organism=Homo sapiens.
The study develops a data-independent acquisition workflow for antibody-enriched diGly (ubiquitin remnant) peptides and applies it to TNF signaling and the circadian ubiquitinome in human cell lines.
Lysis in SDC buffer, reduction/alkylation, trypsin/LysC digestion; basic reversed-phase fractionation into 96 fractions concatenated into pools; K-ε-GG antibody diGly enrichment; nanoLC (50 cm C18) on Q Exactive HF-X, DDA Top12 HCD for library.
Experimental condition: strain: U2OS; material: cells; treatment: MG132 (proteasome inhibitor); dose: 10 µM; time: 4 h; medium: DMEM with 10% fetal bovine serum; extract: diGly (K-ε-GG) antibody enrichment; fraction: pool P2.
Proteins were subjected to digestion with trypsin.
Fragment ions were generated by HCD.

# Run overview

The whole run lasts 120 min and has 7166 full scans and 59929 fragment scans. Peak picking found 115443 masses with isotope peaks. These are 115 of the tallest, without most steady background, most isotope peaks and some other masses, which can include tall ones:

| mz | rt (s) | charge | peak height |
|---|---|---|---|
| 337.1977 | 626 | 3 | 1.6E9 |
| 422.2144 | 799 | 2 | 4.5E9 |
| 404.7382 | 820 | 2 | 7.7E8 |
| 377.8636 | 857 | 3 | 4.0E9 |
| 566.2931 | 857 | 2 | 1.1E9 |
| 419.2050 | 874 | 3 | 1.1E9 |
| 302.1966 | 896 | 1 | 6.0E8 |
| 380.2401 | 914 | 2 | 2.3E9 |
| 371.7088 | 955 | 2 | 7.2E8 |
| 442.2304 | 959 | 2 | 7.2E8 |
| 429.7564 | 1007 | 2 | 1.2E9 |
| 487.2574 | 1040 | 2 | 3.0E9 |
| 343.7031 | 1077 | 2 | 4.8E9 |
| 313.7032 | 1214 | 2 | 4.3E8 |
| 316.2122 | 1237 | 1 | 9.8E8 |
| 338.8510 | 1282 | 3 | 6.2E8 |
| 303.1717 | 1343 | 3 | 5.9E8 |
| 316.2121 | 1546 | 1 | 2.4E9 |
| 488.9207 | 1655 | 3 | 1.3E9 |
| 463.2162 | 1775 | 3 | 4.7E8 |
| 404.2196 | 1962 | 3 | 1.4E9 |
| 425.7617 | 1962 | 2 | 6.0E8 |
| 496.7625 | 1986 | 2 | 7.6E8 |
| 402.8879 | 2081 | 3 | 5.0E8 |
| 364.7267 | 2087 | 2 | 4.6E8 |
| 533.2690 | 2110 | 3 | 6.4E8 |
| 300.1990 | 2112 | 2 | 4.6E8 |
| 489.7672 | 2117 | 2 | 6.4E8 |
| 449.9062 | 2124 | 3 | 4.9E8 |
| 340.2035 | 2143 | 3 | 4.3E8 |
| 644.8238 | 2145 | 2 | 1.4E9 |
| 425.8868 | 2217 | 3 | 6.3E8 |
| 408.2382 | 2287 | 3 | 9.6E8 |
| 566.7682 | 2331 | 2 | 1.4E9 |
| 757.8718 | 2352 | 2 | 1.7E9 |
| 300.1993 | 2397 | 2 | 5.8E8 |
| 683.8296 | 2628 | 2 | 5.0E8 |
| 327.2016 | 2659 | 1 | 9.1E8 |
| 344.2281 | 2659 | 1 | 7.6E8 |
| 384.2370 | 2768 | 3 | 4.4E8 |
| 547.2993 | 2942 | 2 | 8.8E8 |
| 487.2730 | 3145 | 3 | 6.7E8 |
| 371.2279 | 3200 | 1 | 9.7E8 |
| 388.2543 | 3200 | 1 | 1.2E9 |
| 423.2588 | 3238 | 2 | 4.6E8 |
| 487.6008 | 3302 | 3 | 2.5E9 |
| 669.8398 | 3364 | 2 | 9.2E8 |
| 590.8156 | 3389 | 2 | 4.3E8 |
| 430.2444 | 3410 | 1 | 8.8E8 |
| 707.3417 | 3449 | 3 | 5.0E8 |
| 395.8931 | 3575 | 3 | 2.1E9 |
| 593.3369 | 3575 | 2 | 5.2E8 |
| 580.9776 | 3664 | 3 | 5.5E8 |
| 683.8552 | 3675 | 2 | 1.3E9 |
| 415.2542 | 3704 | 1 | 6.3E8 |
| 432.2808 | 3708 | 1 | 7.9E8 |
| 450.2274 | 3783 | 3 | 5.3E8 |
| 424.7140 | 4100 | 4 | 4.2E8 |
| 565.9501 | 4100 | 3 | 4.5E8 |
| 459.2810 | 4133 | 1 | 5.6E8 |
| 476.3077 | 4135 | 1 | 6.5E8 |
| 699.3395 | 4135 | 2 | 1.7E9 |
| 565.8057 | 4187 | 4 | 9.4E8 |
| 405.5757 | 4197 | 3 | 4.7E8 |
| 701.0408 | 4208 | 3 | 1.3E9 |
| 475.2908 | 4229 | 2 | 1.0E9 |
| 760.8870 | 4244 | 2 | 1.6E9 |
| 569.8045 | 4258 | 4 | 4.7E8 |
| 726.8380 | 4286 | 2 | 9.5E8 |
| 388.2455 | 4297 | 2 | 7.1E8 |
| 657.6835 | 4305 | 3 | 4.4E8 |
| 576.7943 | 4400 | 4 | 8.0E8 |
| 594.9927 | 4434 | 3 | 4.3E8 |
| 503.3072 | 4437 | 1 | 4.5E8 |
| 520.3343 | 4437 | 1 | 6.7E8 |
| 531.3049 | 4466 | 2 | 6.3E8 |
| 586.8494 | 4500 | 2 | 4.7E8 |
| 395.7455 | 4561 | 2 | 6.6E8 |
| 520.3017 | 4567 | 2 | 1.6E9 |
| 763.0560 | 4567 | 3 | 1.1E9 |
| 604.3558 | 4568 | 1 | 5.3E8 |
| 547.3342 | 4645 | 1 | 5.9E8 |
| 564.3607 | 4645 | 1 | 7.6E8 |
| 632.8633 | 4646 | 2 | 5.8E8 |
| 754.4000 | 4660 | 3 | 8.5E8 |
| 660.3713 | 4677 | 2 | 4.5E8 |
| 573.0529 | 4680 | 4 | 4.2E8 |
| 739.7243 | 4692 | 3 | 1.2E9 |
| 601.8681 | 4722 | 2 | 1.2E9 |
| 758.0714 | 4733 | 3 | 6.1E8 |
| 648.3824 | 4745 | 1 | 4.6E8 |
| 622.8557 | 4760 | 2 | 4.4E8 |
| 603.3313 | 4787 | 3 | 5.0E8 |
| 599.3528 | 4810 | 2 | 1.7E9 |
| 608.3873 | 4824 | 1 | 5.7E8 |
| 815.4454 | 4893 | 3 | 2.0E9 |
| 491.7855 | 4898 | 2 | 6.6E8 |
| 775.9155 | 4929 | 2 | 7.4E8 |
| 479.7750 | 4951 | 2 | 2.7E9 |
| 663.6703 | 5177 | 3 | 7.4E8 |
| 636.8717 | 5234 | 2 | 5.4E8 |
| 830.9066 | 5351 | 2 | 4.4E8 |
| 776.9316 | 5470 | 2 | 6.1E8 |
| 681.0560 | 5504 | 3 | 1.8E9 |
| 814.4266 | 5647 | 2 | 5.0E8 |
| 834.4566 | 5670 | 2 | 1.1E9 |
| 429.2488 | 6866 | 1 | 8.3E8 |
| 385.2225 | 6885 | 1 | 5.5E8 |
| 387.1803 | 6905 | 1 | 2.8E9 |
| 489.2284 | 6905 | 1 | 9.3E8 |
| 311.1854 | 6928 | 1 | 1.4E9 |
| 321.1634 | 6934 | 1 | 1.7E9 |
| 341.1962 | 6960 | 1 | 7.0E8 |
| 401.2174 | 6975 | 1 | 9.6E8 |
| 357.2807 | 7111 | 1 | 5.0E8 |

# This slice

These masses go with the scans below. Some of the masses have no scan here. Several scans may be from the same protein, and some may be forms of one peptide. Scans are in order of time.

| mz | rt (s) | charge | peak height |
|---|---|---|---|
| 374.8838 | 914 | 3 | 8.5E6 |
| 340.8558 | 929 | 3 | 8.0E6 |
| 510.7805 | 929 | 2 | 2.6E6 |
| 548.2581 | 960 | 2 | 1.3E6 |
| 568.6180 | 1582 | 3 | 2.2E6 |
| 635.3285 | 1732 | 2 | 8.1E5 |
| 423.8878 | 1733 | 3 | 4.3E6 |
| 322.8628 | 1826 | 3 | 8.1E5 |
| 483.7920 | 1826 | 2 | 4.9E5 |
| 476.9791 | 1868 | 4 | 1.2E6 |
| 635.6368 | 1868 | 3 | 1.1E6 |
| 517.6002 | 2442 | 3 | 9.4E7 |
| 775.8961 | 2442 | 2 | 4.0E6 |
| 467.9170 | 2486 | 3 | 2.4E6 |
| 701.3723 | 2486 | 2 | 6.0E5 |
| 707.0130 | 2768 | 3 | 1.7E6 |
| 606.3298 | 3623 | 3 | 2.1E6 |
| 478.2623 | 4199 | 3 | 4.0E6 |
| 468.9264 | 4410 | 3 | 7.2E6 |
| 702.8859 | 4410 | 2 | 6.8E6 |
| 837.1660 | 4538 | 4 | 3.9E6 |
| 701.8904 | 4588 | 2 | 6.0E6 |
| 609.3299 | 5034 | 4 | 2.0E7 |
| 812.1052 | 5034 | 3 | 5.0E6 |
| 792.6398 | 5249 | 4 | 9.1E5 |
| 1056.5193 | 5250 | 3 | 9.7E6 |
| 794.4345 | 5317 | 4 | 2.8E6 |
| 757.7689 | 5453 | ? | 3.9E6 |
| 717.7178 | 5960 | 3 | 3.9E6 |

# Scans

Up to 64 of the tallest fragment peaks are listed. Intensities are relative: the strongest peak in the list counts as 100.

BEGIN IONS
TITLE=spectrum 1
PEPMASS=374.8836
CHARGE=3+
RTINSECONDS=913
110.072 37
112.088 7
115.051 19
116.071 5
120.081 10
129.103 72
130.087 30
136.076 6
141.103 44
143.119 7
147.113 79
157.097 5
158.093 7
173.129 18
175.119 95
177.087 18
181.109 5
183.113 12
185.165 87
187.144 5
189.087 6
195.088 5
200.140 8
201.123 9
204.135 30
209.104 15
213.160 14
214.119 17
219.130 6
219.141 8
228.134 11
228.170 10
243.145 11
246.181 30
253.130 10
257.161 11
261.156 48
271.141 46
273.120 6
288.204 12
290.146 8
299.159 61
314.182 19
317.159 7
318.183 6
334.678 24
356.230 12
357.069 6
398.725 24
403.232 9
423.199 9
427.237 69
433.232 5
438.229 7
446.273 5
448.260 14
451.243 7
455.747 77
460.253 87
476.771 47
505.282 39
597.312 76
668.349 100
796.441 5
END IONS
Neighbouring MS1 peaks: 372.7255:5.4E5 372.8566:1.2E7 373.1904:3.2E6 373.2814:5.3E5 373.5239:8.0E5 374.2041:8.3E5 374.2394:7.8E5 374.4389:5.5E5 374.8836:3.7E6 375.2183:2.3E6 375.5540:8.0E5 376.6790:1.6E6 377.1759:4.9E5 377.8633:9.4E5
First choice: IVK(+114.04)AHGLDR [99%]
Assigned peaks: 175.119 (y1); 290.146 (y2); 403.232 (y3); 460.253 (y4); 597.312 (y5); 299.159 (y5²⁺); 668.349 (y6); 334.678 (y6²⁺); 455.747 (y7²⁺); 505.282 (y8²⁺); 213.160 (b2); 158.093 (y1-NH3); 273.120 (y2-NH3); 185.165 (a2); 181.109 (int. AH-CO); 195.088 (int. HG); 209.104 (int. AH); 314.182 (int. K(+114.04)A); 423.199 (int. HGLD); 451.243 (int. K(+114.04)AH); 110.072 (Imm-H); 112.088 (Imm-R-NH3)

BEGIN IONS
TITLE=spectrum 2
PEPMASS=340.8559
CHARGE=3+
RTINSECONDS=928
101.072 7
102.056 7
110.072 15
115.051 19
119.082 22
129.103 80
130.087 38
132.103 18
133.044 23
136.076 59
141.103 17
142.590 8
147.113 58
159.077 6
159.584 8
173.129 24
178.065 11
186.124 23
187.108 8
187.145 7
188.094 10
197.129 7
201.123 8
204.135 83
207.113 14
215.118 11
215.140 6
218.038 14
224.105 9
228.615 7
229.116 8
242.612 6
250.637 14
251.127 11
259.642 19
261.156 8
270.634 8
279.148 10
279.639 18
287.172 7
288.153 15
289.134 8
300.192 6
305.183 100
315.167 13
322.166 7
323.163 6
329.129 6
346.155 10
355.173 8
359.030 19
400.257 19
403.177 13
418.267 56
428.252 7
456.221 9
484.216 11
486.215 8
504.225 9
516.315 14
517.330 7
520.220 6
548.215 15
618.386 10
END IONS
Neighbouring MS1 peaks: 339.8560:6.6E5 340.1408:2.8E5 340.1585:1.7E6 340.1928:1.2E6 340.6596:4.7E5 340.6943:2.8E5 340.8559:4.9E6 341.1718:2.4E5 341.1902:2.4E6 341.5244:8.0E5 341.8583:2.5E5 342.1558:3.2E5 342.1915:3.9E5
First choice: C(+57.02)K(+114.04)TVLTGK [99%]
Assigned peaks: 147.113 (y1); 204.135 (y2); 305.183 (y3); 418.267 (y4); 618.386 (y6); 403.177 (b2); 504.225 (b3); 129.103 (y1-H2O); 130.087 (y1-NH3); 186.124 (y2-H2O); 187.108 (y2-NH3); 287.172 (y3-H2O); 288.153 (y3-NH3); 400.257 (y4-H2O); 201.123 (y4-NH3²⁺); 486.215 (b3-H2O); 133.044 (a1); 159.077 (int. TG); 187.145 (int. LT-CO); 197.129 (int. LT-H2O); 215.140 (int. LT)

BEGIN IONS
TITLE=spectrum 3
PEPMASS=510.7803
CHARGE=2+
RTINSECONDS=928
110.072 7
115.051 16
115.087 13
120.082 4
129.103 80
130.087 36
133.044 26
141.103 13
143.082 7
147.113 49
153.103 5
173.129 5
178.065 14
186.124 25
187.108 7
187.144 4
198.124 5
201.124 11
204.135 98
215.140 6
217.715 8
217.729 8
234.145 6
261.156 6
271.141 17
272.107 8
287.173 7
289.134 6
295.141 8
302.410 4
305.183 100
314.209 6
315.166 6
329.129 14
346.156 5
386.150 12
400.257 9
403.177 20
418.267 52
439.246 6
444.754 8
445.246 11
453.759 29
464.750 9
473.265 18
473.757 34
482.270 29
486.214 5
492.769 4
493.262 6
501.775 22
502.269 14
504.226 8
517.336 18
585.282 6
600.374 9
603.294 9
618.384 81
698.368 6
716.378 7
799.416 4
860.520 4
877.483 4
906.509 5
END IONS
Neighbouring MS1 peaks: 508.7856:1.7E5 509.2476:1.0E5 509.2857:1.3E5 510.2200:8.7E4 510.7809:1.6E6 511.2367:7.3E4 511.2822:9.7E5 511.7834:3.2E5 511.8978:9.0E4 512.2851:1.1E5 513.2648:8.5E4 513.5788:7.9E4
The same neutral mass as scan 2, in a different charge state and at about the same time. The peaks in common include that scan's b2, b3, y1, y2, y3, y4 and y6.
First choice: C(+57.02)K(+114.04)TVLTGK [99%]
Assigned peaks: 147.113 (y1); 204.135 (y2); 305.183 (y3); 418.267 (y4); 517.336 (y5); 618.384 (y6); 860.520 (y7); 403.177 (b2); 504.226 (b3); 603.294 (b4); 716.378 (b5); 129.103 (y1-H2O); 130.087 (y1-NH3); 186.124 (y2-H2O); 187.108 (y2-NH3); 287.173 (y3-H2O); 400.257 (y4-H2O); 201.124 (y4-NH3²⁺); 600.374 (y6-H2O); 386.150 (b2-NH3); 486.214 (b3-H2O); 585.282 (b4-H2O); 698.368 (b5-H2O); 799.416 (b6-H2O); 133.044 (a1); 501.775 (p-H2O²⁺); 502.269 (p-NH3²⁺); 187.144 (int. LT-CO); 215.140 (int. LT); 314.209 (int. TVL)

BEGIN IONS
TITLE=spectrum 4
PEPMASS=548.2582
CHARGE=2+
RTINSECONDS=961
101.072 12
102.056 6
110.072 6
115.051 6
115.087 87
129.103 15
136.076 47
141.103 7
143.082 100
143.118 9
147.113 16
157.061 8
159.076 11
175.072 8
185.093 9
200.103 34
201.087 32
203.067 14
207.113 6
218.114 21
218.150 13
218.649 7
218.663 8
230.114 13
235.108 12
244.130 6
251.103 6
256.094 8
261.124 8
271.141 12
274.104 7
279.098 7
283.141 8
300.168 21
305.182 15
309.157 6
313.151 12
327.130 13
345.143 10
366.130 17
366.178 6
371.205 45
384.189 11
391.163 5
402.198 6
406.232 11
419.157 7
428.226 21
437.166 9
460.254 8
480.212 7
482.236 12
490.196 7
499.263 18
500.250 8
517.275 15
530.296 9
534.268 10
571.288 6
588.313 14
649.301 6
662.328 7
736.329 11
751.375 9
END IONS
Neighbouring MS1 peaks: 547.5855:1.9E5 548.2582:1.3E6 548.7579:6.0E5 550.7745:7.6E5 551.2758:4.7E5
First choice: AASDYAGK(+114.04)QA [99%]
Assigned peaks: 218.114 (y2); 460.254 (y3); 517.275 (y4); 588.313 (y5); 751.375 (y6); 143.082 (b2); 230.114 (b3); 345.143 (b4); 200.103 (y2-H2O); 201.087 (y2-NH3); 499.263 (y4-H2O); 500.250 (y4-NH3); 571.288 (y5-NH3); 327.130 (b4-H2O); 490.196 (b5-H2O); 115.087 (a2); 159.076 (int. AS); 175.072 (int. SD-CO); 203.067 (int. SD); 207.113 (int. YA-CO); 235.108 (int. YA); 251.103 (int. DY-CO); 256.094 (int. ASD-H2O); 274.104 (int. ASD); 279.098 (int. DY); 300.168 (int. GK(+114.04)); 366.130 (int. SDY); 371.205 (int. K(+114.04)Q); 428.226 (int. GK(+114.04)Q); 437.166 (int. ASDY); 534.268 (int. YAGK(+114.04)); 101.072 (Imm-Q); 136.076 (Imm-Y)

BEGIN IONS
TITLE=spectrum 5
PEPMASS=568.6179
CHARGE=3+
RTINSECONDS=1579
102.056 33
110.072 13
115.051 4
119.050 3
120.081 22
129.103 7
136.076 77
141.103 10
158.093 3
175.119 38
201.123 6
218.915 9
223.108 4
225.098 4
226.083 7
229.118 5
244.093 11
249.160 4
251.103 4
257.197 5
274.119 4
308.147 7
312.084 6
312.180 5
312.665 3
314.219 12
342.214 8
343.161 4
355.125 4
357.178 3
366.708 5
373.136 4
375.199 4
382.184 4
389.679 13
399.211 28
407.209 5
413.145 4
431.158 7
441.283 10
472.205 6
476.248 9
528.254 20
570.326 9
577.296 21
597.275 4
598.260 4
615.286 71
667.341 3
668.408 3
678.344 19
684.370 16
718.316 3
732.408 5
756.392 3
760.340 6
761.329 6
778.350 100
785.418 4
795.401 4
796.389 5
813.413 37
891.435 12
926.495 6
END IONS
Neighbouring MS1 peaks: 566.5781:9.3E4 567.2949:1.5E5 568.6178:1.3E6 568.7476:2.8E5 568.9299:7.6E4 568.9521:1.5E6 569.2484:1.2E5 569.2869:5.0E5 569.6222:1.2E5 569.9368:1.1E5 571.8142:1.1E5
First choice: K(+114.04)VVENEIYSESHR [99%]
Assigned peaks: 175.119 (y1); 312.180 (y2); 399.211 (y3); 528.254 (y4); 615.286 (y5); 308.147 (y5²⁺); 778.350 (y6); 389.679 (y6²⁺); 891.435 (y7); 342.214 (b2); 441.283 (b3); 570.326 (b4); 684.370 (b5); 813.413 (b6); 407.209 (b6²⁺); 926.495 (b7); 158.093 (y1-NH3); 382.184 (y3-NH3); 597.275 (y5-H2O); 598.260 (y5-NH3); 760.340 (y6-H2O); 761.329 (y6-NH3); 667.341 (b5-NH3); 795.401 (b6-H2O); 796.389 (b6-NH3); 314.219 (a2); 785.418 (a6); 201.123 (int. VE-CO); 223.108 (int. YS-CO); 225.098 (int. SH); 226.083 (int. EN-H2O); 229.118 (int. VE); 244.093 (int. EN); 251.103 (int. YS); 343.161 (int. VEN); 355.125 (int. ENE-H2O); 357.178 (int. NEI); 373.136 (int. ENE); 472.205 (int. VENE); 102.056 (Imm-E); 110.072 (Imm-H); 136.076 (Imm-Y)

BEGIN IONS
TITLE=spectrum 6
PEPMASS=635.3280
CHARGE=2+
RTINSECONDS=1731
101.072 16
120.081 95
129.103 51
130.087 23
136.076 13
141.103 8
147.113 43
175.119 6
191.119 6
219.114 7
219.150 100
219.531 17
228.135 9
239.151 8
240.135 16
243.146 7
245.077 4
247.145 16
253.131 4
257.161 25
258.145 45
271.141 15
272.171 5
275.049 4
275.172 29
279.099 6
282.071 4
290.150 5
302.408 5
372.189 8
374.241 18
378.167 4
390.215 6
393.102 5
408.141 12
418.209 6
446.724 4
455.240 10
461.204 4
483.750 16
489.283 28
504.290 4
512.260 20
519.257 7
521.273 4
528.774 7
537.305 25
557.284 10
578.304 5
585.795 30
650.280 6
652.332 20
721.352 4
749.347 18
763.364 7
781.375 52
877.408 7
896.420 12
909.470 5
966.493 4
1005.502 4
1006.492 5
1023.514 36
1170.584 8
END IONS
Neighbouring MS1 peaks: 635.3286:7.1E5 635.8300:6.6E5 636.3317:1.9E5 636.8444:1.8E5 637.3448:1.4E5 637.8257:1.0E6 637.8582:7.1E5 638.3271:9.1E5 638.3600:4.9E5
First choice: VFK(+114.04)EDYVQK [99%]
Assigned peaks: 147.113 (y1); 275.172 (y2); 374.241 (y3); 537.305 (y4); 652.332 (y5); 781.375 (y6); 1023.514 (y7); 512.260 (y7²⁺); 1170.584 (y8); 585.795 (y8²⁺); 247.145 (b2); 489.283 (b3); 896.420 (b6); 129.103 (y1-H2O); 130.087 (y1-NH3); 257.161 (y2-H2O); 258.145 (y2-NH3); 763.364 (y6-H2O); 1005.502 (y7-H2O); 1006.492 (y7-NH3); 219.150 (a2); 228.135 (int. VQ); 245.077 (int. ED); 279.099 (int. DY); 372.189 (int. K(+114.04)E); 378.167 (int. DYV); 390.215 (int. FK(+114.04)); 408.141 (int. EDY); 519.257 (int. FK(+114.04)E); 650.280 (int. K(+114.04)EDY); 101.072 (Imm-Q); 120.081 (Imm-F); 136.076 (Imm-Y)

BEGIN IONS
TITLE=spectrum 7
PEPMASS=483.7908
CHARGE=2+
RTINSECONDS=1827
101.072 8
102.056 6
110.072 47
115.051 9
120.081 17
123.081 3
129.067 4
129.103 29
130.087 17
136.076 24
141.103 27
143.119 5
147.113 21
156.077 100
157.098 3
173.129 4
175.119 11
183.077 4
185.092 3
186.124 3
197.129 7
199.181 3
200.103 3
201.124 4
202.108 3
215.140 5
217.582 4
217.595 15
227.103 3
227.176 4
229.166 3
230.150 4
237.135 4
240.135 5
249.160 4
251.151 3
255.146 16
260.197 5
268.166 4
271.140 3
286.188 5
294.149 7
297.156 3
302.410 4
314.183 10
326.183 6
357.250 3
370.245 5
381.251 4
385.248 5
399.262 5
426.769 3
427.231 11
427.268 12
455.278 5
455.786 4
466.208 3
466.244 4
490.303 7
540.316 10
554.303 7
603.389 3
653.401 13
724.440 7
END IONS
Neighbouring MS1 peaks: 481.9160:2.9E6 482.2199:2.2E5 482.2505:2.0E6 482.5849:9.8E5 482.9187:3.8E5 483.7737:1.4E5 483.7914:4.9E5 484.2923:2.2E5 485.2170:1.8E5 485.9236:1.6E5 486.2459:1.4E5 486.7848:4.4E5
First choice: K(+114.04)AILTAVH [99%]
Assigned peaks: 156.077 (y1); 255.146 (y2); 326.183 (y3); 427.231 (y4); 540.316 (y5); 653.401 (y6); 724.440 (y7); 314.183 (b2); 427.268 (b3); 237.135 (y2-H2O); 297.156 (b2-NH3); 286.188 (a2); 197.129 (int. LT-H2O); 199.181 (int. IL-CO); 215.140 (int. LT); 227.176 (int. IL); 385.248 (int. LTAV); 399.262 (int. AILT); 110.072 (Imm-H)

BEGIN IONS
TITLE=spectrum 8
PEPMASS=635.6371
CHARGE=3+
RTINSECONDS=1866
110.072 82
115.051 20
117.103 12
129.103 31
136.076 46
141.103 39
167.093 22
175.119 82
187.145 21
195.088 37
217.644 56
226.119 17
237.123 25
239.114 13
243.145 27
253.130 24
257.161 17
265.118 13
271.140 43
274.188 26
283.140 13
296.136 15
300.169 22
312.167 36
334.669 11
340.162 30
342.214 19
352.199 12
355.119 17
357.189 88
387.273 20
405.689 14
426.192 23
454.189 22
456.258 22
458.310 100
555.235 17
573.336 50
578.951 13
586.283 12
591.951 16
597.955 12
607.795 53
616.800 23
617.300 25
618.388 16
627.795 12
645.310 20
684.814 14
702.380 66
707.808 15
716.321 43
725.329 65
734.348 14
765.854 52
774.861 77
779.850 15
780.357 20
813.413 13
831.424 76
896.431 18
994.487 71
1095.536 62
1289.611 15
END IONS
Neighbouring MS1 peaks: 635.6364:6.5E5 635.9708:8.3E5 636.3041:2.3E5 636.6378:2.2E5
First choice: NK(+114.04)VC(+57.02)GHTYEEDAIVR [99%]
Assigned peaks: 175.119 (y1); 274.188 (y2); 387.273 (y3); 458.310 (y4); 573.336 (y5); 702.380 (y6); 831.424 (y7); 994.487 (y8); 1095.536 (y9); 616.800 (y10²⁺); 1289.611 (y11); 645.310 (y11²⁺); 725.329 (y12²⁺); 774.861 (y13²⁺); 357.189 (b2); 456.258 (b3); 405.689 (b6²⁺); 257.161 (y2-NH3); 813.413 (y7-H2O); 607.795 (y10-H2O²⁺); 716.321 (y12-H2O²⁺); 765.854 (y13-H2O²⁺); 340.162 (b2-NH3); 167.093 (int. GH-CO); 195.088 (int. GH); 237.123 (int. TY-CO); 239.114 (int. HT); 265.118 (int. TY); 296.136 (int. GHT); 342.214 (int. K(+114.04)V); 355.119 (int. C(+57.02)GH); 454.189 (int. VC(+57.02)GH); 110.072 (Imm-H); 136.076 (Imm-Y); 617.300 (y10²⁺+i)

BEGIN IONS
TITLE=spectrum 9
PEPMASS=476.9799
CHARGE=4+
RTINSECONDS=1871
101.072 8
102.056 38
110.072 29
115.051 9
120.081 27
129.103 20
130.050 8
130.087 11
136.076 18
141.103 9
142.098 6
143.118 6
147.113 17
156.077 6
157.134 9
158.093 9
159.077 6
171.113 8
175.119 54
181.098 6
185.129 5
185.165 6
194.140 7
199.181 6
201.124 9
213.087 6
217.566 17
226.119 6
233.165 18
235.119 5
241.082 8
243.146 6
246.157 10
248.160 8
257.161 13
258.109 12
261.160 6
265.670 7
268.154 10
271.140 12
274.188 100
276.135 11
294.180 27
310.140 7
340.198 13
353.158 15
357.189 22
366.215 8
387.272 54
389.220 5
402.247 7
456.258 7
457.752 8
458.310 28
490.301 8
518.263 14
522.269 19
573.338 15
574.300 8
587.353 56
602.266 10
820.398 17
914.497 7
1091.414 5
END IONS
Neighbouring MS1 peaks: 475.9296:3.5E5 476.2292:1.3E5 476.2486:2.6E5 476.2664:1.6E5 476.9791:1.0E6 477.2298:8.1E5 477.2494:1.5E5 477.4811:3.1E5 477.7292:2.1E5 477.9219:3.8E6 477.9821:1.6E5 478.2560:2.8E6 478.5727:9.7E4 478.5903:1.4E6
The same neutral mass as scan 8, at another charge and at about the same time. Shared peaks include that scan's b2, b3, y1, y2, y3, y4 and y5.
First choice: NK(+114.04)VC(+57.02)GHTYEEDAIVR [99%]
Assigned peaks: 175.119 (y1); 274.188 (y2); 387.272 (y3); 194.140 (y3²⁺); 458.310 (y4); 573.338 (y5); 357.189 (b2); 456.258 (b3); 602.266 (b9²⁺); 158.093 (y1-NH3); 257.161 (y2-NH3); 102.056 (Imm-E); 110.072 (Imm-H); 136.076 (Imm-Y)

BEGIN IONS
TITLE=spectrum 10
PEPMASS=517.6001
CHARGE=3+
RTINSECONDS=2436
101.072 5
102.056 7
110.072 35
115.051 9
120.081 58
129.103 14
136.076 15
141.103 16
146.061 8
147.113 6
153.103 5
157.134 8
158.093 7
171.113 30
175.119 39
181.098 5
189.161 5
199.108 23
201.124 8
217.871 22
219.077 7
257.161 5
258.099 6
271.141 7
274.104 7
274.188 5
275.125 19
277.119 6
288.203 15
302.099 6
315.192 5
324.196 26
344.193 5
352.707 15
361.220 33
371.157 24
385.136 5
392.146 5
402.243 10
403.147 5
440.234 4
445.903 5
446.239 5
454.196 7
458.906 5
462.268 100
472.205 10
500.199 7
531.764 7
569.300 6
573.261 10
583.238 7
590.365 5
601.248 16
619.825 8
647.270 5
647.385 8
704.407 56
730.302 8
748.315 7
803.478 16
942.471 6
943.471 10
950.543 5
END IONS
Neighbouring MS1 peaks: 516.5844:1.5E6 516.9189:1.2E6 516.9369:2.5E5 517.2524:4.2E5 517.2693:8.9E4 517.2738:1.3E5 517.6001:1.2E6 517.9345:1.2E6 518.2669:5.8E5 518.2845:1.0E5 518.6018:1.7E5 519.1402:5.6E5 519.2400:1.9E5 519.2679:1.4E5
First choice: TPTGDEFVK(+114.04)TSVR [99%]
Assigned peaks: 175.119 (y1); 274.188 (y2); 361.220 (y3); 462.268 (y4); 704.407 (y5); 352.707 (y5²⁺); 803.478 (y6); 402.243 (y6²⁺); 950.543 (y7); 199.108 (b2); 472.205 (b5); 601.248 (b6); 748.315 (b7); 158.093 (y1-NH3); 257.161 (y2-NH3); 344.193 (y3-NH3); 181.098 (b2-H2O); 454.196 (b5-H2O); 583.238 (b6-H2O); 730.302 (b7-H2O); 171.113 (a2); 274.104 (int. TGD); 277.119 (int. EF); 302.099 (int. GDE); 371.157 (int. PTGD); 392.146 (int. DEF); 403.147 (int. TGDE); 500.199 (int. PTGDE); 647.270 (int. PTGDEF); 102.056 (Imm-E); 120.081 (Imm-F)

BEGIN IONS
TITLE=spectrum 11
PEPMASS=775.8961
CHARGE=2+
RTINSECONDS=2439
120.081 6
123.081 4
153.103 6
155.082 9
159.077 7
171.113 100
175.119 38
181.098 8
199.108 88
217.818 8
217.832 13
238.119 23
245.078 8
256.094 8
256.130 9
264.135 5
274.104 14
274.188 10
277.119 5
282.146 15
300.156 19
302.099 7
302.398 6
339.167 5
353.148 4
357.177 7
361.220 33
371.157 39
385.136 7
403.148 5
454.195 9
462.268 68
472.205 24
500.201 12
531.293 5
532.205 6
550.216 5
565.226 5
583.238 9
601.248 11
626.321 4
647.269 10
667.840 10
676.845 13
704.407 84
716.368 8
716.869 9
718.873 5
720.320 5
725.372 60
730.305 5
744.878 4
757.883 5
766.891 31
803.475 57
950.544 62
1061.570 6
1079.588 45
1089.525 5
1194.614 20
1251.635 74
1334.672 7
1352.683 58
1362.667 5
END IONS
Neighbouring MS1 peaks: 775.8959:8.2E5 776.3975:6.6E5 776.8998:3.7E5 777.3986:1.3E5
Same neutral mass as scan 10, in a different charge state and at about the same time. Recurring here: scan 10's b6, y1, y2, y3, y4, y5, y6 and y7.
First choice: TPTGDEFVK(+114.04)TSVR [99%]
Assigned peaks: 175.119 (y1); 274.188 (y2); 361.220 (y3); 462.268 (y4); 704.407 (y5); 803.475 (y6); 950.544 (y7); 1079.588 (y8); 1194.614 (y9); 1251.635 (y10); 626.321 (y10²⁺); 1352.683 (y11); 676.845 (y11²⁺); 725.372 (y12²⁺); 199.108 (b2); 300.156 (b3); 357.177 (b4); 472.205 (b5); 601.248 (b6); 1089.525 (b9); 1061.570 (y8-H2O); 531.293 (y8-H2O²⁺); 1334.672 (y11-H2O); 667.840 (y11-H2O²⁺); 716.368 (y12-H2O²⁺); 181.098 (b2-H2O); 282.146 (b3-H2O); 339.167 (b4-H2O); 454.195 (b5-H2O); 583.238 (b6-H2O); 730.305 (b7-H2O); 171.113 (a2); 766.891 (p-H2O²⁺); 159.077 (int. TG); 238.119 (int. PTG-H2O); 245.078 (int. DE); 256.094 (int. TGD-H2O); 256.130 (int. PTG); 274.104 (int. TGD); 277.119 (int. EF); 302.099 (int. GDE); 371.157 (int. PTGD); 403.148 (int. TGDE); 500.201 (int. PTGDE); 647.269 (int. PTGDEF); 120.081 (Imm-F); 716.869 (y12-H2O²⁺+i)

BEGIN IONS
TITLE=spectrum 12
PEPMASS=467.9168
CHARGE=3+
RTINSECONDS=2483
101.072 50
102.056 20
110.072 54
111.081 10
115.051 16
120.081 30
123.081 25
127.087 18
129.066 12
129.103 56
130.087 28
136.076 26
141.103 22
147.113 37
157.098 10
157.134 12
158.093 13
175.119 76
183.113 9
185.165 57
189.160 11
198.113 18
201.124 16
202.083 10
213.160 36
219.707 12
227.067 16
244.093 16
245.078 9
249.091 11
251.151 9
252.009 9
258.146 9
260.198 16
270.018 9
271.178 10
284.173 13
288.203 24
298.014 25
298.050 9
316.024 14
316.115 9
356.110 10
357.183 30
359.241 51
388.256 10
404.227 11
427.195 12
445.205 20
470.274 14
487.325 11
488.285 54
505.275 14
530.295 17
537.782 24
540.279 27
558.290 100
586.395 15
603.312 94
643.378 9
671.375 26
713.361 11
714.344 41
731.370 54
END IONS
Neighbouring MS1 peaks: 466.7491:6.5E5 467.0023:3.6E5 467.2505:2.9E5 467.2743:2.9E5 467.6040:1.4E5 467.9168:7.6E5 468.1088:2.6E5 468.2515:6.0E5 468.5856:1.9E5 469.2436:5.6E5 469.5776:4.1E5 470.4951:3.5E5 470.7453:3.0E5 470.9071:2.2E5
First choice: K(+114.04)SDLIQDEALR [99%]
Assigned peaks: 175.119 (y1); 288.203 (y2); 359.241 (y3); 488.285 (y4); 603.312 (y5); 731.370 (y6); 445.205 (b3); 558.290 (b4); 671.375 (b5); 158.093 (y1-NH3); 271.178 (y2-NH3); 470.274 (y4-H2O); 713.361 (y6-H2O); 714.344 (y6-NH3); 357.183 (y6-H2O²⁺); 427.195 (b3-H2O); 540.279 (b4-H2O); 530.295 (a4); 643.378 (a5); 227.067 (int. DE-H2O); 244.093 (int. QD); 245.078 (int. DE); 316.115 (int. DEA); 101.072 (Imm-Q); 102.056 (Imm-E)

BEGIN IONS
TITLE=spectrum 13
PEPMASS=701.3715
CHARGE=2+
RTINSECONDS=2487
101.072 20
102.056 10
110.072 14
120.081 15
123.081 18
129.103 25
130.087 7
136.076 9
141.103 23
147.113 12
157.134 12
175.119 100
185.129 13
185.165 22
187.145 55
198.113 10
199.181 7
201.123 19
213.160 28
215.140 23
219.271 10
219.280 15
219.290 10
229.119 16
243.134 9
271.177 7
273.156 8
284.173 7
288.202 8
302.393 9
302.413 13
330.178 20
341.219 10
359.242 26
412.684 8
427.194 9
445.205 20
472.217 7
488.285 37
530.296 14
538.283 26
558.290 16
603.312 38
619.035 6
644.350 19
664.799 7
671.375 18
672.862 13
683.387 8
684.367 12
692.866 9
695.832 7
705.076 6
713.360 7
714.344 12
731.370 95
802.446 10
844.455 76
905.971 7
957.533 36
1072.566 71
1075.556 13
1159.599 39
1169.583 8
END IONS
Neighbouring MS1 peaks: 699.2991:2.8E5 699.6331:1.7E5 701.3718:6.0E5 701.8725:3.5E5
The same neutral mass as scan 12, in a different charge state and at about the same time. Shared peaks include scan 12's b4, b5, y1, y2, y3, y4, y5 and y6.
First choice: K(+114.04)SDLIQDEALR [99%]
Assigned peaks: 175.119 (y1); 288.202 (y2); 359.242 (y3); 488.285 (y4); 603.312 (y5); 731.370 (y6); 844.455 (y7); 957.533 (y8); 1072.566 (y9); 1159.599 (y10); 330.178 (b2); 445.205 (b3); 558.290 (b4); 671.375 (b5); 271.177 (y2-NH3); 713.360 (y6-H2O); 714.344 (y6-NH3); 427.194 (b3-H2O); 530.296 (a4); 692.866 (p-NH3²⁺); 157.134 (int. AL-CO); 185.129 (int. AL); 201.123 (int. DL-CO); 229.119 (int. DL); 101.072 (Imm-Q); 102.056 (Imm-E)

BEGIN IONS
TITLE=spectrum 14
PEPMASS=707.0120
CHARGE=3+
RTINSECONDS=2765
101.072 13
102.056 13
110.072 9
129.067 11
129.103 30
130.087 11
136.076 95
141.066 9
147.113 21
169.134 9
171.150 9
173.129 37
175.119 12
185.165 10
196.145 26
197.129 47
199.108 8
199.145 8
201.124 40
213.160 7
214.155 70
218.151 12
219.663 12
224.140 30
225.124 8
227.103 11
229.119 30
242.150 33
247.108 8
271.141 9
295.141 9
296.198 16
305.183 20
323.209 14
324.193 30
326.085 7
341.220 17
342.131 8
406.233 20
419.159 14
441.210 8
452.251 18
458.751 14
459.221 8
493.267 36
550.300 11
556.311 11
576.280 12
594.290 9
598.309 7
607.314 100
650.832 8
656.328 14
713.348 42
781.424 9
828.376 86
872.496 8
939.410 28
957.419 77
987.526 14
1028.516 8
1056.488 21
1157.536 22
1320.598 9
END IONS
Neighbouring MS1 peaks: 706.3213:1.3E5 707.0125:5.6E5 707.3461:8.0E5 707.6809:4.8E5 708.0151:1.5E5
First choice: QLVESK(+114.04)YTVEN(+0.98)GYSTSAK [90%]
Assigned peaks: 147.113 (y1); 218.151 (y2); 305.183 (y3); 406.233 (y4); 493.267 (y5); 656.328 (y6); 713.348 (y7); 828.376 (y8); 957.419 (y9); 1056.488 (y10); 1157.536 (y11); 1320.598 (y12); 242.150 (b2); 341.220 (b3); 129.103 (y1-H2O); 130.087 (y1-NH3); 201.124 (y2-NH3); 939.410 (y9-H2O); 224.140 (b2-H2O); 225.124 (b2-NH3); 323.209 (b3-H2O); 324.193 (b3-NH3); 452.251 (b4-H2O); 781.424 (b6-H2O); 101.072 (a1); 214.155 (a2); 185.165 (int. LV-CO); 213.160 (int. LV); 229.119 (int. VE); 441.210 (int. ESK(+114.04)-H2O); 459.221 (int. ESK(+114.04)); 594.290 (int. SK(+114.04)YT); 102.056 (Imm-E); 136.076 (Imm-Y)

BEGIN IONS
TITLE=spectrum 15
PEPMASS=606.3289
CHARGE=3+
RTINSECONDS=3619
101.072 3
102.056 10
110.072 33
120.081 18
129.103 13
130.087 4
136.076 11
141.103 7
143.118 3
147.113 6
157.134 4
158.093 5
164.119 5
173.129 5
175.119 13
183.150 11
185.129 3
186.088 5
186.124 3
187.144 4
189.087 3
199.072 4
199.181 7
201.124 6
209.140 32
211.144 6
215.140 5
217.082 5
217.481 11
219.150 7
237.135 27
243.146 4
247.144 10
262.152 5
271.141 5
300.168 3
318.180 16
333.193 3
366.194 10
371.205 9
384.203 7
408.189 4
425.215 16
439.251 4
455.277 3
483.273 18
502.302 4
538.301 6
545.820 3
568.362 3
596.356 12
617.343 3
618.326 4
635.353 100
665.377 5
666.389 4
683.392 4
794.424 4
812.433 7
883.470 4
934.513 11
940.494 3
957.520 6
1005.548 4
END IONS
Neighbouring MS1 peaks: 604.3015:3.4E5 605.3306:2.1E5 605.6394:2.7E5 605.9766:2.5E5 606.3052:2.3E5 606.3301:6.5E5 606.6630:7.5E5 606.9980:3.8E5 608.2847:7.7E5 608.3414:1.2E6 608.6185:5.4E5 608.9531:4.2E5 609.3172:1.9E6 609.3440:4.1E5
First choice: HVFVLSEAGK(+114.04)PIYSR [99%]
Assigned peaks: 175.119 (y1); 262.152 (y2); 425.215 (y3); 538.301 (y4); 635.353 (y5); 318.180 (y5²⁺); 439.251 (y6²⁺); 934.513 (y7); 1005.548 (y8); 237.135 (b2); 384.203 (b3); 483.273 (b4); 596.356 (b5); 683.392 (b6); 812.433 (b7); 883.470 (b8); 940.494 (b9); 158.093 (y1-NH3); 408.189 (y3-NH3); 617.343 (y5-H2O); 618.326 (y5-NH3); 366.194 (b3-H2O); 665.377 (b6-H2O); 333.193 (b6-H2O²⁺); 794.424 (b7-H2O); 209.140 (a2); 455.277 (a4); 568.362 (a5); 173.129 (int. LS-CO); 183.150 (int. PI-CO); 189.087 (int. SE-CO); 199.072 (int. SE-H2O); 201.124 (int. LS); 211.144 (int. PI); 217.082 (int. SE); 219.150 (int. VF-CO); 247.144 (int. VF); 300.168 (int. GK(+114.04)); 371.205 (int. AGK(+114.04)); 102.056 (Imm-E); 110.072 (Imm-H); 120.081 (Imm-F); 136.076 (Imm-Y)

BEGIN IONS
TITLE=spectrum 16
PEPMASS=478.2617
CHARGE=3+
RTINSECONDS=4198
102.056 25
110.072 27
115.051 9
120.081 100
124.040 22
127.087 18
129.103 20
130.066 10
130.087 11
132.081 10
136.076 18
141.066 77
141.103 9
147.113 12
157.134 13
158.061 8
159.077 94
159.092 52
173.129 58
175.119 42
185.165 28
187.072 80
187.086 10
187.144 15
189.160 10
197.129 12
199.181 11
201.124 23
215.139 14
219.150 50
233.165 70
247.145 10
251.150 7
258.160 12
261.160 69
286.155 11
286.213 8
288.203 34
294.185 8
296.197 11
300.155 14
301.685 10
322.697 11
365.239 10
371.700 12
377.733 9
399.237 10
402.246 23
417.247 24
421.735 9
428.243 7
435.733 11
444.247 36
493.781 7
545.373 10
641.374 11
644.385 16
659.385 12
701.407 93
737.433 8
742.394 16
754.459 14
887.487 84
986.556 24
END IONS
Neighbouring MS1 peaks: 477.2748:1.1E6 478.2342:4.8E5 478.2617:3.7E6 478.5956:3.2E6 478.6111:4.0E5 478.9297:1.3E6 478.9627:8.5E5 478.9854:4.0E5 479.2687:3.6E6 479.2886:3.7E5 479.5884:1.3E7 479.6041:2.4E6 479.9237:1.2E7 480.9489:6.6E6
First choice: GELFVWGK(+114.04)NIR [99%]
Assigned peaks: 175.119 (y1); 288.203 (y2); 402.246 (y3); 644.385 (y4); 322.697 (y4²⁺); 701.407 (y5); 887.487 (y6); 444.247 (y6²⁺); 986.556 (y7); 493.781 (y7²⁺); 187.072 (b2); 300.155 (b3); 435.733 (y6-NH3²⁺); 159.077 (a2); 219.150 (int. FV-CO); 233.165 (int. LF-CO); 247.145 (int. FV); 258.160 (int. VW-CO); 261.160 (int. LF); 286.155 (int. VW); 102.056 (Imm-E); 120.081 (Imm-F); 159.092 (Imm-W)

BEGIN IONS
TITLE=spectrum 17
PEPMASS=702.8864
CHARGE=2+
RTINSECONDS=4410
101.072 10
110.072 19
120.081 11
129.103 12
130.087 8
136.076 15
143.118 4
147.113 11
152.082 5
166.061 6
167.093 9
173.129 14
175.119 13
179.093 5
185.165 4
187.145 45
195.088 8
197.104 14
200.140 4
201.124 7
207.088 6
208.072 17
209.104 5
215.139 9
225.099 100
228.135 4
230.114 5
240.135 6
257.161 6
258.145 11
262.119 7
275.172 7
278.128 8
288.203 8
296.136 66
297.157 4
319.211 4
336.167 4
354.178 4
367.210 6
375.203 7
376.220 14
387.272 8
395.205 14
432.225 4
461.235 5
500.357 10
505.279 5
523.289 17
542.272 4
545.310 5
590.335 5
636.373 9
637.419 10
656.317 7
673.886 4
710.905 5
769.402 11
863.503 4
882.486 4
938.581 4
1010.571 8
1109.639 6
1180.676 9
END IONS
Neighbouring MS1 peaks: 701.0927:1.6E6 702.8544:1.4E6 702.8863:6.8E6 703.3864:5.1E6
First choice: SHAVFNIIFTQK [99%]
Assigned peaks: 147.113 (y1); 275.172 (y2); 376.220 (y3); 523.289 (y4); 636.373 (y5); 863.503 (y7); 1010.571 (y8); 1109.639 (y9); 1180.676 (y10); 225.099 (b2); 296.136 (b3); 395.205 (b4); 542.272 (b5); 656.317 (b6); 769.402 (b7); 882.486 (b8); 129.103 (y1-H2O); 130.087 (y1-NH3); 257.161 (y2-H2O); 258.145 (y2-NH3); 505.279 (y4-H2O); 207.088 (b2-H2O); 278.128 (b3-H2O); 197.104 (a2); 367.210 (a4); 200.140 (int. NI-CO); 209.104 (int. HA); 228.135 (int. NI); 230.114 (int. TQ); 262.119 (int. FN); 375.203 (int. FNI); 432.225 (int. AVFN); 101.072 (Imm-Q); 110.072 (Imm-H); 120.081 (Imm-F)

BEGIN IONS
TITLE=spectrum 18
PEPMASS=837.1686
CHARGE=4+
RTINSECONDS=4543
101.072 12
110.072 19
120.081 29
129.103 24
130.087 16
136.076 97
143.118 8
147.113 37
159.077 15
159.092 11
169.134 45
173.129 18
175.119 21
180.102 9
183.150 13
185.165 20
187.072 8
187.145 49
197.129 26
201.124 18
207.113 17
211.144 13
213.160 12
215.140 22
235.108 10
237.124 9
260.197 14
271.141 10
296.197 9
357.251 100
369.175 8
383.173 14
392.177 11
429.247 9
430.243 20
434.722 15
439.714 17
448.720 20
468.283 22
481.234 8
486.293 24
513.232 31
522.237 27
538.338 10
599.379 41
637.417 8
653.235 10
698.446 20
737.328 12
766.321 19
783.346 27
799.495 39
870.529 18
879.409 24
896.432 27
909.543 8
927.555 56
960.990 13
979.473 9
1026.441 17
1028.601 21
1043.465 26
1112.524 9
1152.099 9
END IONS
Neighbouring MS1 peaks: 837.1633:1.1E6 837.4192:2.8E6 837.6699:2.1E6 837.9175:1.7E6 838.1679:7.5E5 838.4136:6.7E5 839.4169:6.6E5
First choice: QAM(+15.99)HEGLLM(+15.99)PVVK(+114.04)SEGGEDYTGATVIEPLK [90%]
Assigned peaks: 147.113 (y1); 260.197 (y2); 357.251 (y3); 486.293 (y4); 599.379 (y5); 698.446 (y6); 799.495 (y7); 870.529 (y8); 927.555 (y9); 1028.601 (y10); 1152.099 (y21²⁺); 783.346 (b7); 392.177 (b7²⁺); 896.432 (b8); 448.720 (b8²⁺); 1043.465 (b9); 522.237 (b9²⁺); 129.103 (y1-H2O); 130.087 (y1-NH3); 468.283 (y4-H2O); 909.543 (y9-H2O); 653.235 (b6-NH3); 766.321 (b7-NH3); 383.173 (b7-H2O²⁺); 879.409 (b8-NH3); 439.714 (b8-H2O²⁺); 979.473 (b9-CH4SO); 1026.441 (b9-NH3); 513.232 (b9-H2O²⁺); 101.072 (a1); 159.077 (int. TG); 169.134 (int. PV-CO); 173.129 (int. TV-CO); 183.150 (int. PL-CO); 185.165 (int. VI-CO); 187.072 (int. EG); 197.129 (int. PV); 201.124 (int. TV); 211.144 (int. PL); 213.160 (int. VI); 296.197 (int. PVV); 429.247 (int. VK(+114.04)S); 538.338 (int. PVVK(+114.04)); 110.072 (Imm-H); 136.076 (Imm-Y)

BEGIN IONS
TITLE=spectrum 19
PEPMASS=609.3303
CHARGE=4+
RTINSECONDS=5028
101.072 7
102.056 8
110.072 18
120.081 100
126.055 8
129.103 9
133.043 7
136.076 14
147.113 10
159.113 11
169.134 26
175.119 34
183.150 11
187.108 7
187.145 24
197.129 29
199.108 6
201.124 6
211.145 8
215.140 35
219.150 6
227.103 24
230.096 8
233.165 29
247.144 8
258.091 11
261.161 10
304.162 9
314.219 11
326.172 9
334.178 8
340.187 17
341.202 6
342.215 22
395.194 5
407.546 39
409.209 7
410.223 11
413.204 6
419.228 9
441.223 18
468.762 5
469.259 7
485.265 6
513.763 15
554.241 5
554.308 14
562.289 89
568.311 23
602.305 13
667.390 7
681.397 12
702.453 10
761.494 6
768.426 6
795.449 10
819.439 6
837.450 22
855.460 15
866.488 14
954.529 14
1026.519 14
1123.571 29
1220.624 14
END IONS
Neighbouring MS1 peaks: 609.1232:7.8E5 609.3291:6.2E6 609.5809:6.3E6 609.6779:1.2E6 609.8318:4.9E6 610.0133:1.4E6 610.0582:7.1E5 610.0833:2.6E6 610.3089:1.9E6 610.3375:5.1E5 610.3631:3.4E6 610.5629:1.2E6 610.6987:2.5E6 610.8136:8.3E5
First choice: K(+114.04)VPELSSVFLPPC(+57.02)AQLLHER [99%]
Assigned peaks: 175.119 (y1); 304.162 (y2); 441.223 (y3); 554.308 (y4); 667.390 (y5); 795.449 (y6); 866.488 (y7); 1026.519 (y8); 513.763 (y8²⁺); 1123.571 (y9); 562.289 (y9²⁺); 1220.624 (y10); 407.546 (y10³⁺); 342.215 (b2); 568.311 (b4); 681.397 (b5); 341.202 (b5²⁺); 768.426 (b6); 855.460 (b7); 954.529 (b8); 602.305 (y10-NH3²⁺); 837.450 (b7-H2O); 419.228 (b7-H2O²⁺); 468.762 (b8-H2O²⁺); 469.259 (b8-NH3²⁺); 314.219 (a2); 159.113 (int. SV-CO); 169.134 (int. VP-CO); 183.150 (int. LP-CO); 187.108 (int. SV); 197.129 (int. VP); 199.108 (int. PE-CO); 201.124 (int. LS); 211.145 (int. LP); 219.150 (int. VF-CO); 227.103 (int. PE); 230.096 (int. PC(+57.02)-CO); 233.165 (int. FL-CO); 247.144 (int. VF); 258.091 (int. PC(+57.02)); 261.161 (int. FL); 326.172 (int. VPE); 334.178 (int. SVF); 340.187 (int. PEL); 554.241 (int. PPC(+57.02)AQ); 101.072 (Imm-Q); 102.056 (Imm-E); 110.072 (Imm-H); 120.081 (Imm-F); 133.043 (Imm-C(cam))

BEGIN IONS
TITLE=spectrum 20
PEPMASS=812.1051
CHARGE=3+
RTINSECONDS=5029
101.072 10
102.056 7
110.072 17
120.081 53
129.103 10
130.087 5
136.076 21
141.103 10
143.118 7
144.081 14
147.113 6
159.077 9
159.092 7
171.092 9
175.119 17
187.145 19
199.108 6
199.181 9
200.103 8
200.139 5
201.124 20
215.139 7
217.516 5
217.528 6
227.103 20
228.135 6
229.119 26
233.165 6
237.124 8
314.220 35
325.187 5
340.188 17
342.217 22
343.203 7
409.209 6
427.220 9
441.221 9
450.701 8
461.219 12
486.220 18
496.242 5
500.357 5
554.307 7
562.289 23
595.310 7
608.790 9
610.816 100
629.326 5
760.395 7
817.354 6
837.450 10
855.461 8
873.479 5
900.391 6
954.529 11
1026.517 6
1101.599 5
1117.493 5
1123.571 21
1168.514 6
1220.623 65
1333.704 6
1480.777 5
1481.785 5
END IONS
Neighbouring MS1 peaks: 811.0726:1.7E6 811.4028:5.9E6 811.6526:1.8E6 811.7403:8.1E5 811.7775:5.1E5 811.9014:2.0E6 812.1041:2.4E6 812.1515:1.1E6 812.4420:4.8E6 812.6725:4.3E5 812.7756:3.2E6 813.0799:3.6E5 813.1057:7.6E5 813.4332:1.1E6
Same neutral mass as scan 19, in a different charge state and at about the same time. Shared peaks include that scan's b8, y1, y3, y4, y8, y9, y9²⁺ and y10.
First choice: K(+114.04)VPELSSVFLPPC(+57.02)AQLLHER [99%]
Assigned peaks: 175.119 (y1); 441.221 (y3); 554.307 (y4); 1026.517 (y8); 1123.571 (y9); 562.289 (y9²⁺); 1220.623 (y10); 610.816 (y10²⁺); 1333.704 (y11); 1480.777 (y12); 342.217 (b2); 855.461 (b7); 954.529 (b8); 1101.599 (b9); 325.187 (b2-NH3); 837.450 (b7-H2O); 314.220 (a2); 199.108 (int. PE-CO); 200.103 (int. AQ); 201.124 (int. LS); 227.103 (int. PE); 340.188 (int. PEL); 427.220 (int. PELS); 101.072 (Imm-Q); 102.056 (Imm-E); 110.072 (Imm-H); 120.081 (Imm-F); 1481.785 (y12+i)

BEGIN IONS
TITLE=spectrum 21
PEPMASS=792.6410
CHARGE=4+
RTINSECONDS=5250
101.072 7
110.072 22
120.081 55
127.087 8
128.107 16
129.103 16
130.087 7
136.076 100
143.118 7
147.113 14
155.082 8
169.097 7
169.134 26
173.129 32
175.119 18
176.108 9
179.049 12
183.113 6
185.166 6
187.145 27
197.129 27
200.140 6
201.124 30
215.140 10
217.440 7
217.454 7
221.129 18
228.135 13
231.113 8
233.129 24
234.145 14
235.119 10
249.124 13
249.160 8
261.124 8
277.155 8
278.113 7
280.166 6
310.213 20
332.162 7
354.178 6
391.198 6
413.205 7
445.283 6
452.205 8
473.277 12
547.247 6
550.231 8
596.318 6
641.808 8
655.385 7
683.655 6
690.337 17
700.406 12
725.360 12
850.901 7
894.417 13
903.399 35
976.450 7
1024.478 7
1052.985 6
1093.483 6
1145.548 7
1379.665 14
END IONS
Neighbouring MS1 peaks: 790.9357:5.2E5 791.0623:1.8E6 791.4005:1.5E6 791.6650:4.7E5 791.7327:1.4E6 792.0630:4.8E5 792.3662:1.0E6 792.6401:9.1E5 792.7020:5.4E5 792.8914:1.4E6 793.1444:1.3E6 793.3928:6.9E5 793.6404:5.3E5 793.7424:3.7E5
First choice: VTPVLYLNYGPYSSYAPHYDSTFANISK [90%]
Assigned peaks: 147.113 (y1); 234.145 (y2); 1145.548 (y10); 641.808 (y11²⁺); 1379.665 (y12); 690.337 (y12²⁺); 850.901 (y15²⁺); 894.417 (y16²⁺); 1024.478 (y18²⁺); 1052.985 (y19²⁺); 201.124 (b2); 129.103 (y1-H2O); 130.087 (y1-NH3); 183.113 (b2-H2O); 280.166 (b3-H2O); 655.385 (b6-H2O); 173.129 (a2); 127.087 (int. GP-CO); 155.082 (int. GP); 169.097 (int. AP); 169.134 (int. PV-CO); 197.129 (int. PV); 200.140 (int. LN-CO); 221.129 (int. TF-CO); 228.135 (int. LN); 231.113 (int. TF-H2O); 233.129 (int. PY-CO); 235.119 (int. PH); 249.124 (int. TF); 249.160 (int. LY-CO); 261.124 (int. PY); 277.155 (int. LY); 278.113 (int. NY); 310.213 (int. PVL); 332.162 (int. YAP); 391.198 (int. YLN); 473.277 (int. PVLY); 700.406 (int. PVLYLN); 110.072 (Imm-H); 120.081 (Imm-F); 136.076 (Imm-Y)

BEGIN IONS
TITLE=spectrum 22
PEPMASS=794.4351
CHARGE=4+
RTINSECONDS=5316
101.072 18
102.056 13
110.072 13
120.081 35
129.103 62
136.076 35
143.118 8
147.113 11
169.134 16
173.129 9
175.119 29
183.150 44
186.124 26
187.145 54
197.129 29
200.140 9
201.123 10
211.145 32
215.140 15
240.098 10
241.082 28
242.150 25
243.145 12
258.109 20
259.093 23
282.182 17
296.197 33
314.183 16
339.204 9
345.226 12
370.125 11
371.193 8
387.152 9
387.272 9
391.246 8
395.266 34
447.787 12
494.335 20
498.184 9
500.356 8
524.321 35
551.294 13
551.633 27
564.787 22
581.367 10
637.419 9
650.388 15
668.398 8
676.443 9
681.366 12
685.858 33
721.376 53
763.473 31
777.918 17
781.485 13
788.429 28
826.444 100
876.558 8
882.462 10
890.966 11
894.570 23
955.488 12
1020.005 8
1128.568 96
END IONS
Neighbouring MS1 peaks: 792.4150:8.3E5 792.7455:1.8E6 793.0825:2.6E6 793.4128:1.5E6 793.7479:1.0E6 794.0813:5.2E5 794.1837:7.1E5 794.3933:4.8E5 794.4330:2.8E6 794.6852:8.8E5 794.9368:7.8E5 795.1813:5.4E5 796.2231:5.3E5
First choice: none found

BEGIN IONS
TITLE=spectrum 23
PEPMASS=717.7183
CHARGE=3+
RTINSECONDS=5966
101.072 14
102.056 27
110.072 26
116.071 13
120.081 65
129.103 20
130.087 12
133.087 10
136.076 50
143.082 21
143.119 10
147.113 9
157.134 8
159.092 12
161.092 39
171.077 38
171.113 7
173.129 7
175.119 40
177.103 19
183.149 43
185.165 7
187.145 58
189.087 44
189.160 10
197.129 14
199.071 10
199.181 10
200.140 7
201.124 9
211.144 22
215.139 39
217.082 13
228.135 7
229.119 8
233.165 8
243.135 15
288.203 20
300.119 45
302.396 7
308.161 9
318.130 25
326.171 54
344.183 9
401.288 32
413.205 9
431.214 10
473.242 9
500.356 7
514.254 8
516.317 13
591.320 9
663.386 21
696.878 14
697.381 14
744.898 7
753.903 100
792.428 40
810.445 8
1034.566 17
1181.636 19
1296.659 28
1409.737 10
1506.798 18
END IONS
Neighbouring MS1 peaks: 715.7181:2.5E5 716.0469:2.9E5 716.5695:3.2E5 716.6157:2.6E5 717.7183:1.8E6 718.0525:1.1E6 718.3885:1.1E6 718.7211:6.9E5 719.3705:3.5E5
First choice: TSELTLPLDFK(+114.04)EFDLLR [99%]
Assigned peaks: 175.119 (y1); 288.203 (y2); 401.288 (y3); 516.317 (y4); 663.386 (y5); 792.428 (y6); 1034.566 (y7); 1181.636 (y8); 591.320 (y8²⁺); 1296.659 (y9); 1409.737 (y10); 1506.798 (y11); 753.903 (y11²⁺); 810.445 (y12²⁺); 189.087 (b2); 318.130 (b3); 431.214 (b4); 744.898 (y11-H2O²⁺); 171.077 (b2-H2O); 300.119 (b3-H2O); 413.205 (b4-H2O); 514.254 (b5-H2O); 161.092 (a2); 183.149 (int. LP-CO); 187.145 (int. LT-CO); 197.129 (int. LT-H2O); 199.071 (int. SE-H2O); 201.124 (int. LD-CO); 211.144 (int. LP); 215.139 (int. LT); 217.082 (int. SE); 229.119 (int. LD); 243.135 (int. EL); 326.171 (int. PLD); 344.183 (int. ELT); 473.242 (int. PLDF); 102.056 (Imm-E); 120.081 (Imm-F)

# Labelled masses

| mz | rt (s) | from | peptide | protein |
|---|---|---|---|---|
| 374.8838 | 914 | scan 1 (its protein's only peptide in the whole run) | IVK(+114.04)AHGLDR | NT5C1A (rests on one peptide) |
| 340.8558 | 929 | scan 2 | C(+57.02)K(+114.04)TVLTGK | POLD1 |
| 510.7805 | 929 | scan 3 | C(+57.02)K(+114.04)TVLTGK | POLD1 |
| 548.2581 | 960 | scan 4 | AASDYAGK(+114.04)QA | POLD1 |
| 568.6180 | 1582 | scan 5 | K(+114.04)VVENEIYSESHR | RCC1L |
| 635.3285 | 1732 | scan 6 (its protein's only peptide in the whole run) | VFK(+114.04)EDYVQK | EXPH5 (rests on one peptide) |
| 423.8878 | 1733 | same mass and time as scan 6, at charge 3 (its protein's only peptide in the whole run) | VFK(+114.04)EDYVQK | EXPH5 (rests on one peptide) |
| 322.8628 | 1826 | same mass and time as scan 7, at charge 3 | K(+114.04)AILTAVH | AP1G2 |
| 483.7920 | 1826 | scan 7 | K(+114.04)AILTAVH | AP1G2 |
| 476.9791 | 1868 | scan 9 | NK(+114.04)VC(+57.02)GHTYEEDAIVR | NSMCE2 |
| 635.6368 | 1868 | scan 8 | NK(+114.04)VC(+57.02)GHTYEEDAIVR | NSMCE2 |
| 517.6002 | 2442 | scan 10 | TPTGDEFVK(+114.04)TSVR | POLD1 |
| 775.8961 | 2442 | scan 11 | TPTGDEFVK(+114.04)TSVR | POLD1 |
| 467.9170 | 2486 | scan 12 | K(+114.04)SDLIQDEALR | NSMCE2 |
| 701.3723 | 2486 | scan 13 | K(+114.04)SDLIQDEALR | NSMCE2 |
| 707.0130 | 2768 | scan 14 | QLVESK(+114.04)YTVEN(+0.98)GYSTSAK | POLD1 |
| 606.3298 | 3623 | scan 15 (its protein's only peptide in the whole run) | HVFVLSEAGK(+114.04)PIYSR | MON1B (rests on one peptide) |
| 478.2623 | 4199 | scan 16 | GELFVWGK(+114.04)NIR | RCC1L |
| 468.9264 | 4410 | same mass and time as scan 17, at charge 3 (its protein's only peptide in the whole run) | SHAVFNIIFTQK | KIF1A (rests on one peptide) |
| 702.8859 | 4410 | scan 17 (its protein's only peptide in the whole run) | SHAVFNIIFTQK | KIF1A (rests on one peptide) |
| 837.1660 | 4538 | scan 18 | QAM(+15.99)HEGLLM(+15.99)PVVK(+114.04)SEGGEDYTGATVIEPLK | POLD1 |
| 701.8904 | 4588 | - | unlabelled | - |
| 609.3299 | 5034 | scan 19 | K(+114.04)VPELSSVFLPPC(+57.02)AQLLHER | AP1G2 |
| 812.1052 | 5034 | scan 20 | K(+114.04)VPELSSVFLPPC(+57.02)AQLLHER | AP1G2 |
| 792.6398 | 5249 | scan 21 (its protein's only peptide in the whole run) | VTPVLYLNYGPYSSYAPHYDSTFANISK | BRD7 (rests on one peptide) |
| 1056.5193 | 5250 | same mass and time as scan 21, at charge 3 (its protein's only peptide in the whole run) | VTPVLYLNYGPYSSYAPHYDSTFANISK | BRD7 (rests on one peptide) |
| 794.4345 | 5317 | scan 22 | unlabelled | - |
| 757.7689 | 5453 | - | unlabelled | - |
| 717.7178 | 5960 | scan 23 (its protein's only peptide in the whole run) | TSELTLPLDFK(+114.04)EFDLLR | KCTD6 (rests on one peptide) |

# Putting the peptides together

- Scans 2, 3, 4, 10, 11, 14 and 18: 5 peptides of DNA polymerase delta catalytic subunit (POLD1, P28340). These scans cover residues 562-591, 640-652, 733-750, 890-899 and 991-998 of its 1107 residues.
- Scans 5 and 16: 2 peptides of RCC1-like G exchanging factor-like protein (RCC1L, Q96I51). These scans cover residues 209-221 and 413-423 of its 464 residues.
- Scans 7, 19 and 20: 2 peptides of AP-1 complex subunit gamma-like 2 (AP1G2, O75843). These scans cover residues 157-164 and 168-187 of its 785 residues.
- Scans 8, 9, 12 and 13: 2 peptides of E3 SUMO-protein ligase NSE2 (NSMCE2, Q96MF7). These scans cover residues 182-196 and 222-232 of its 247 residues.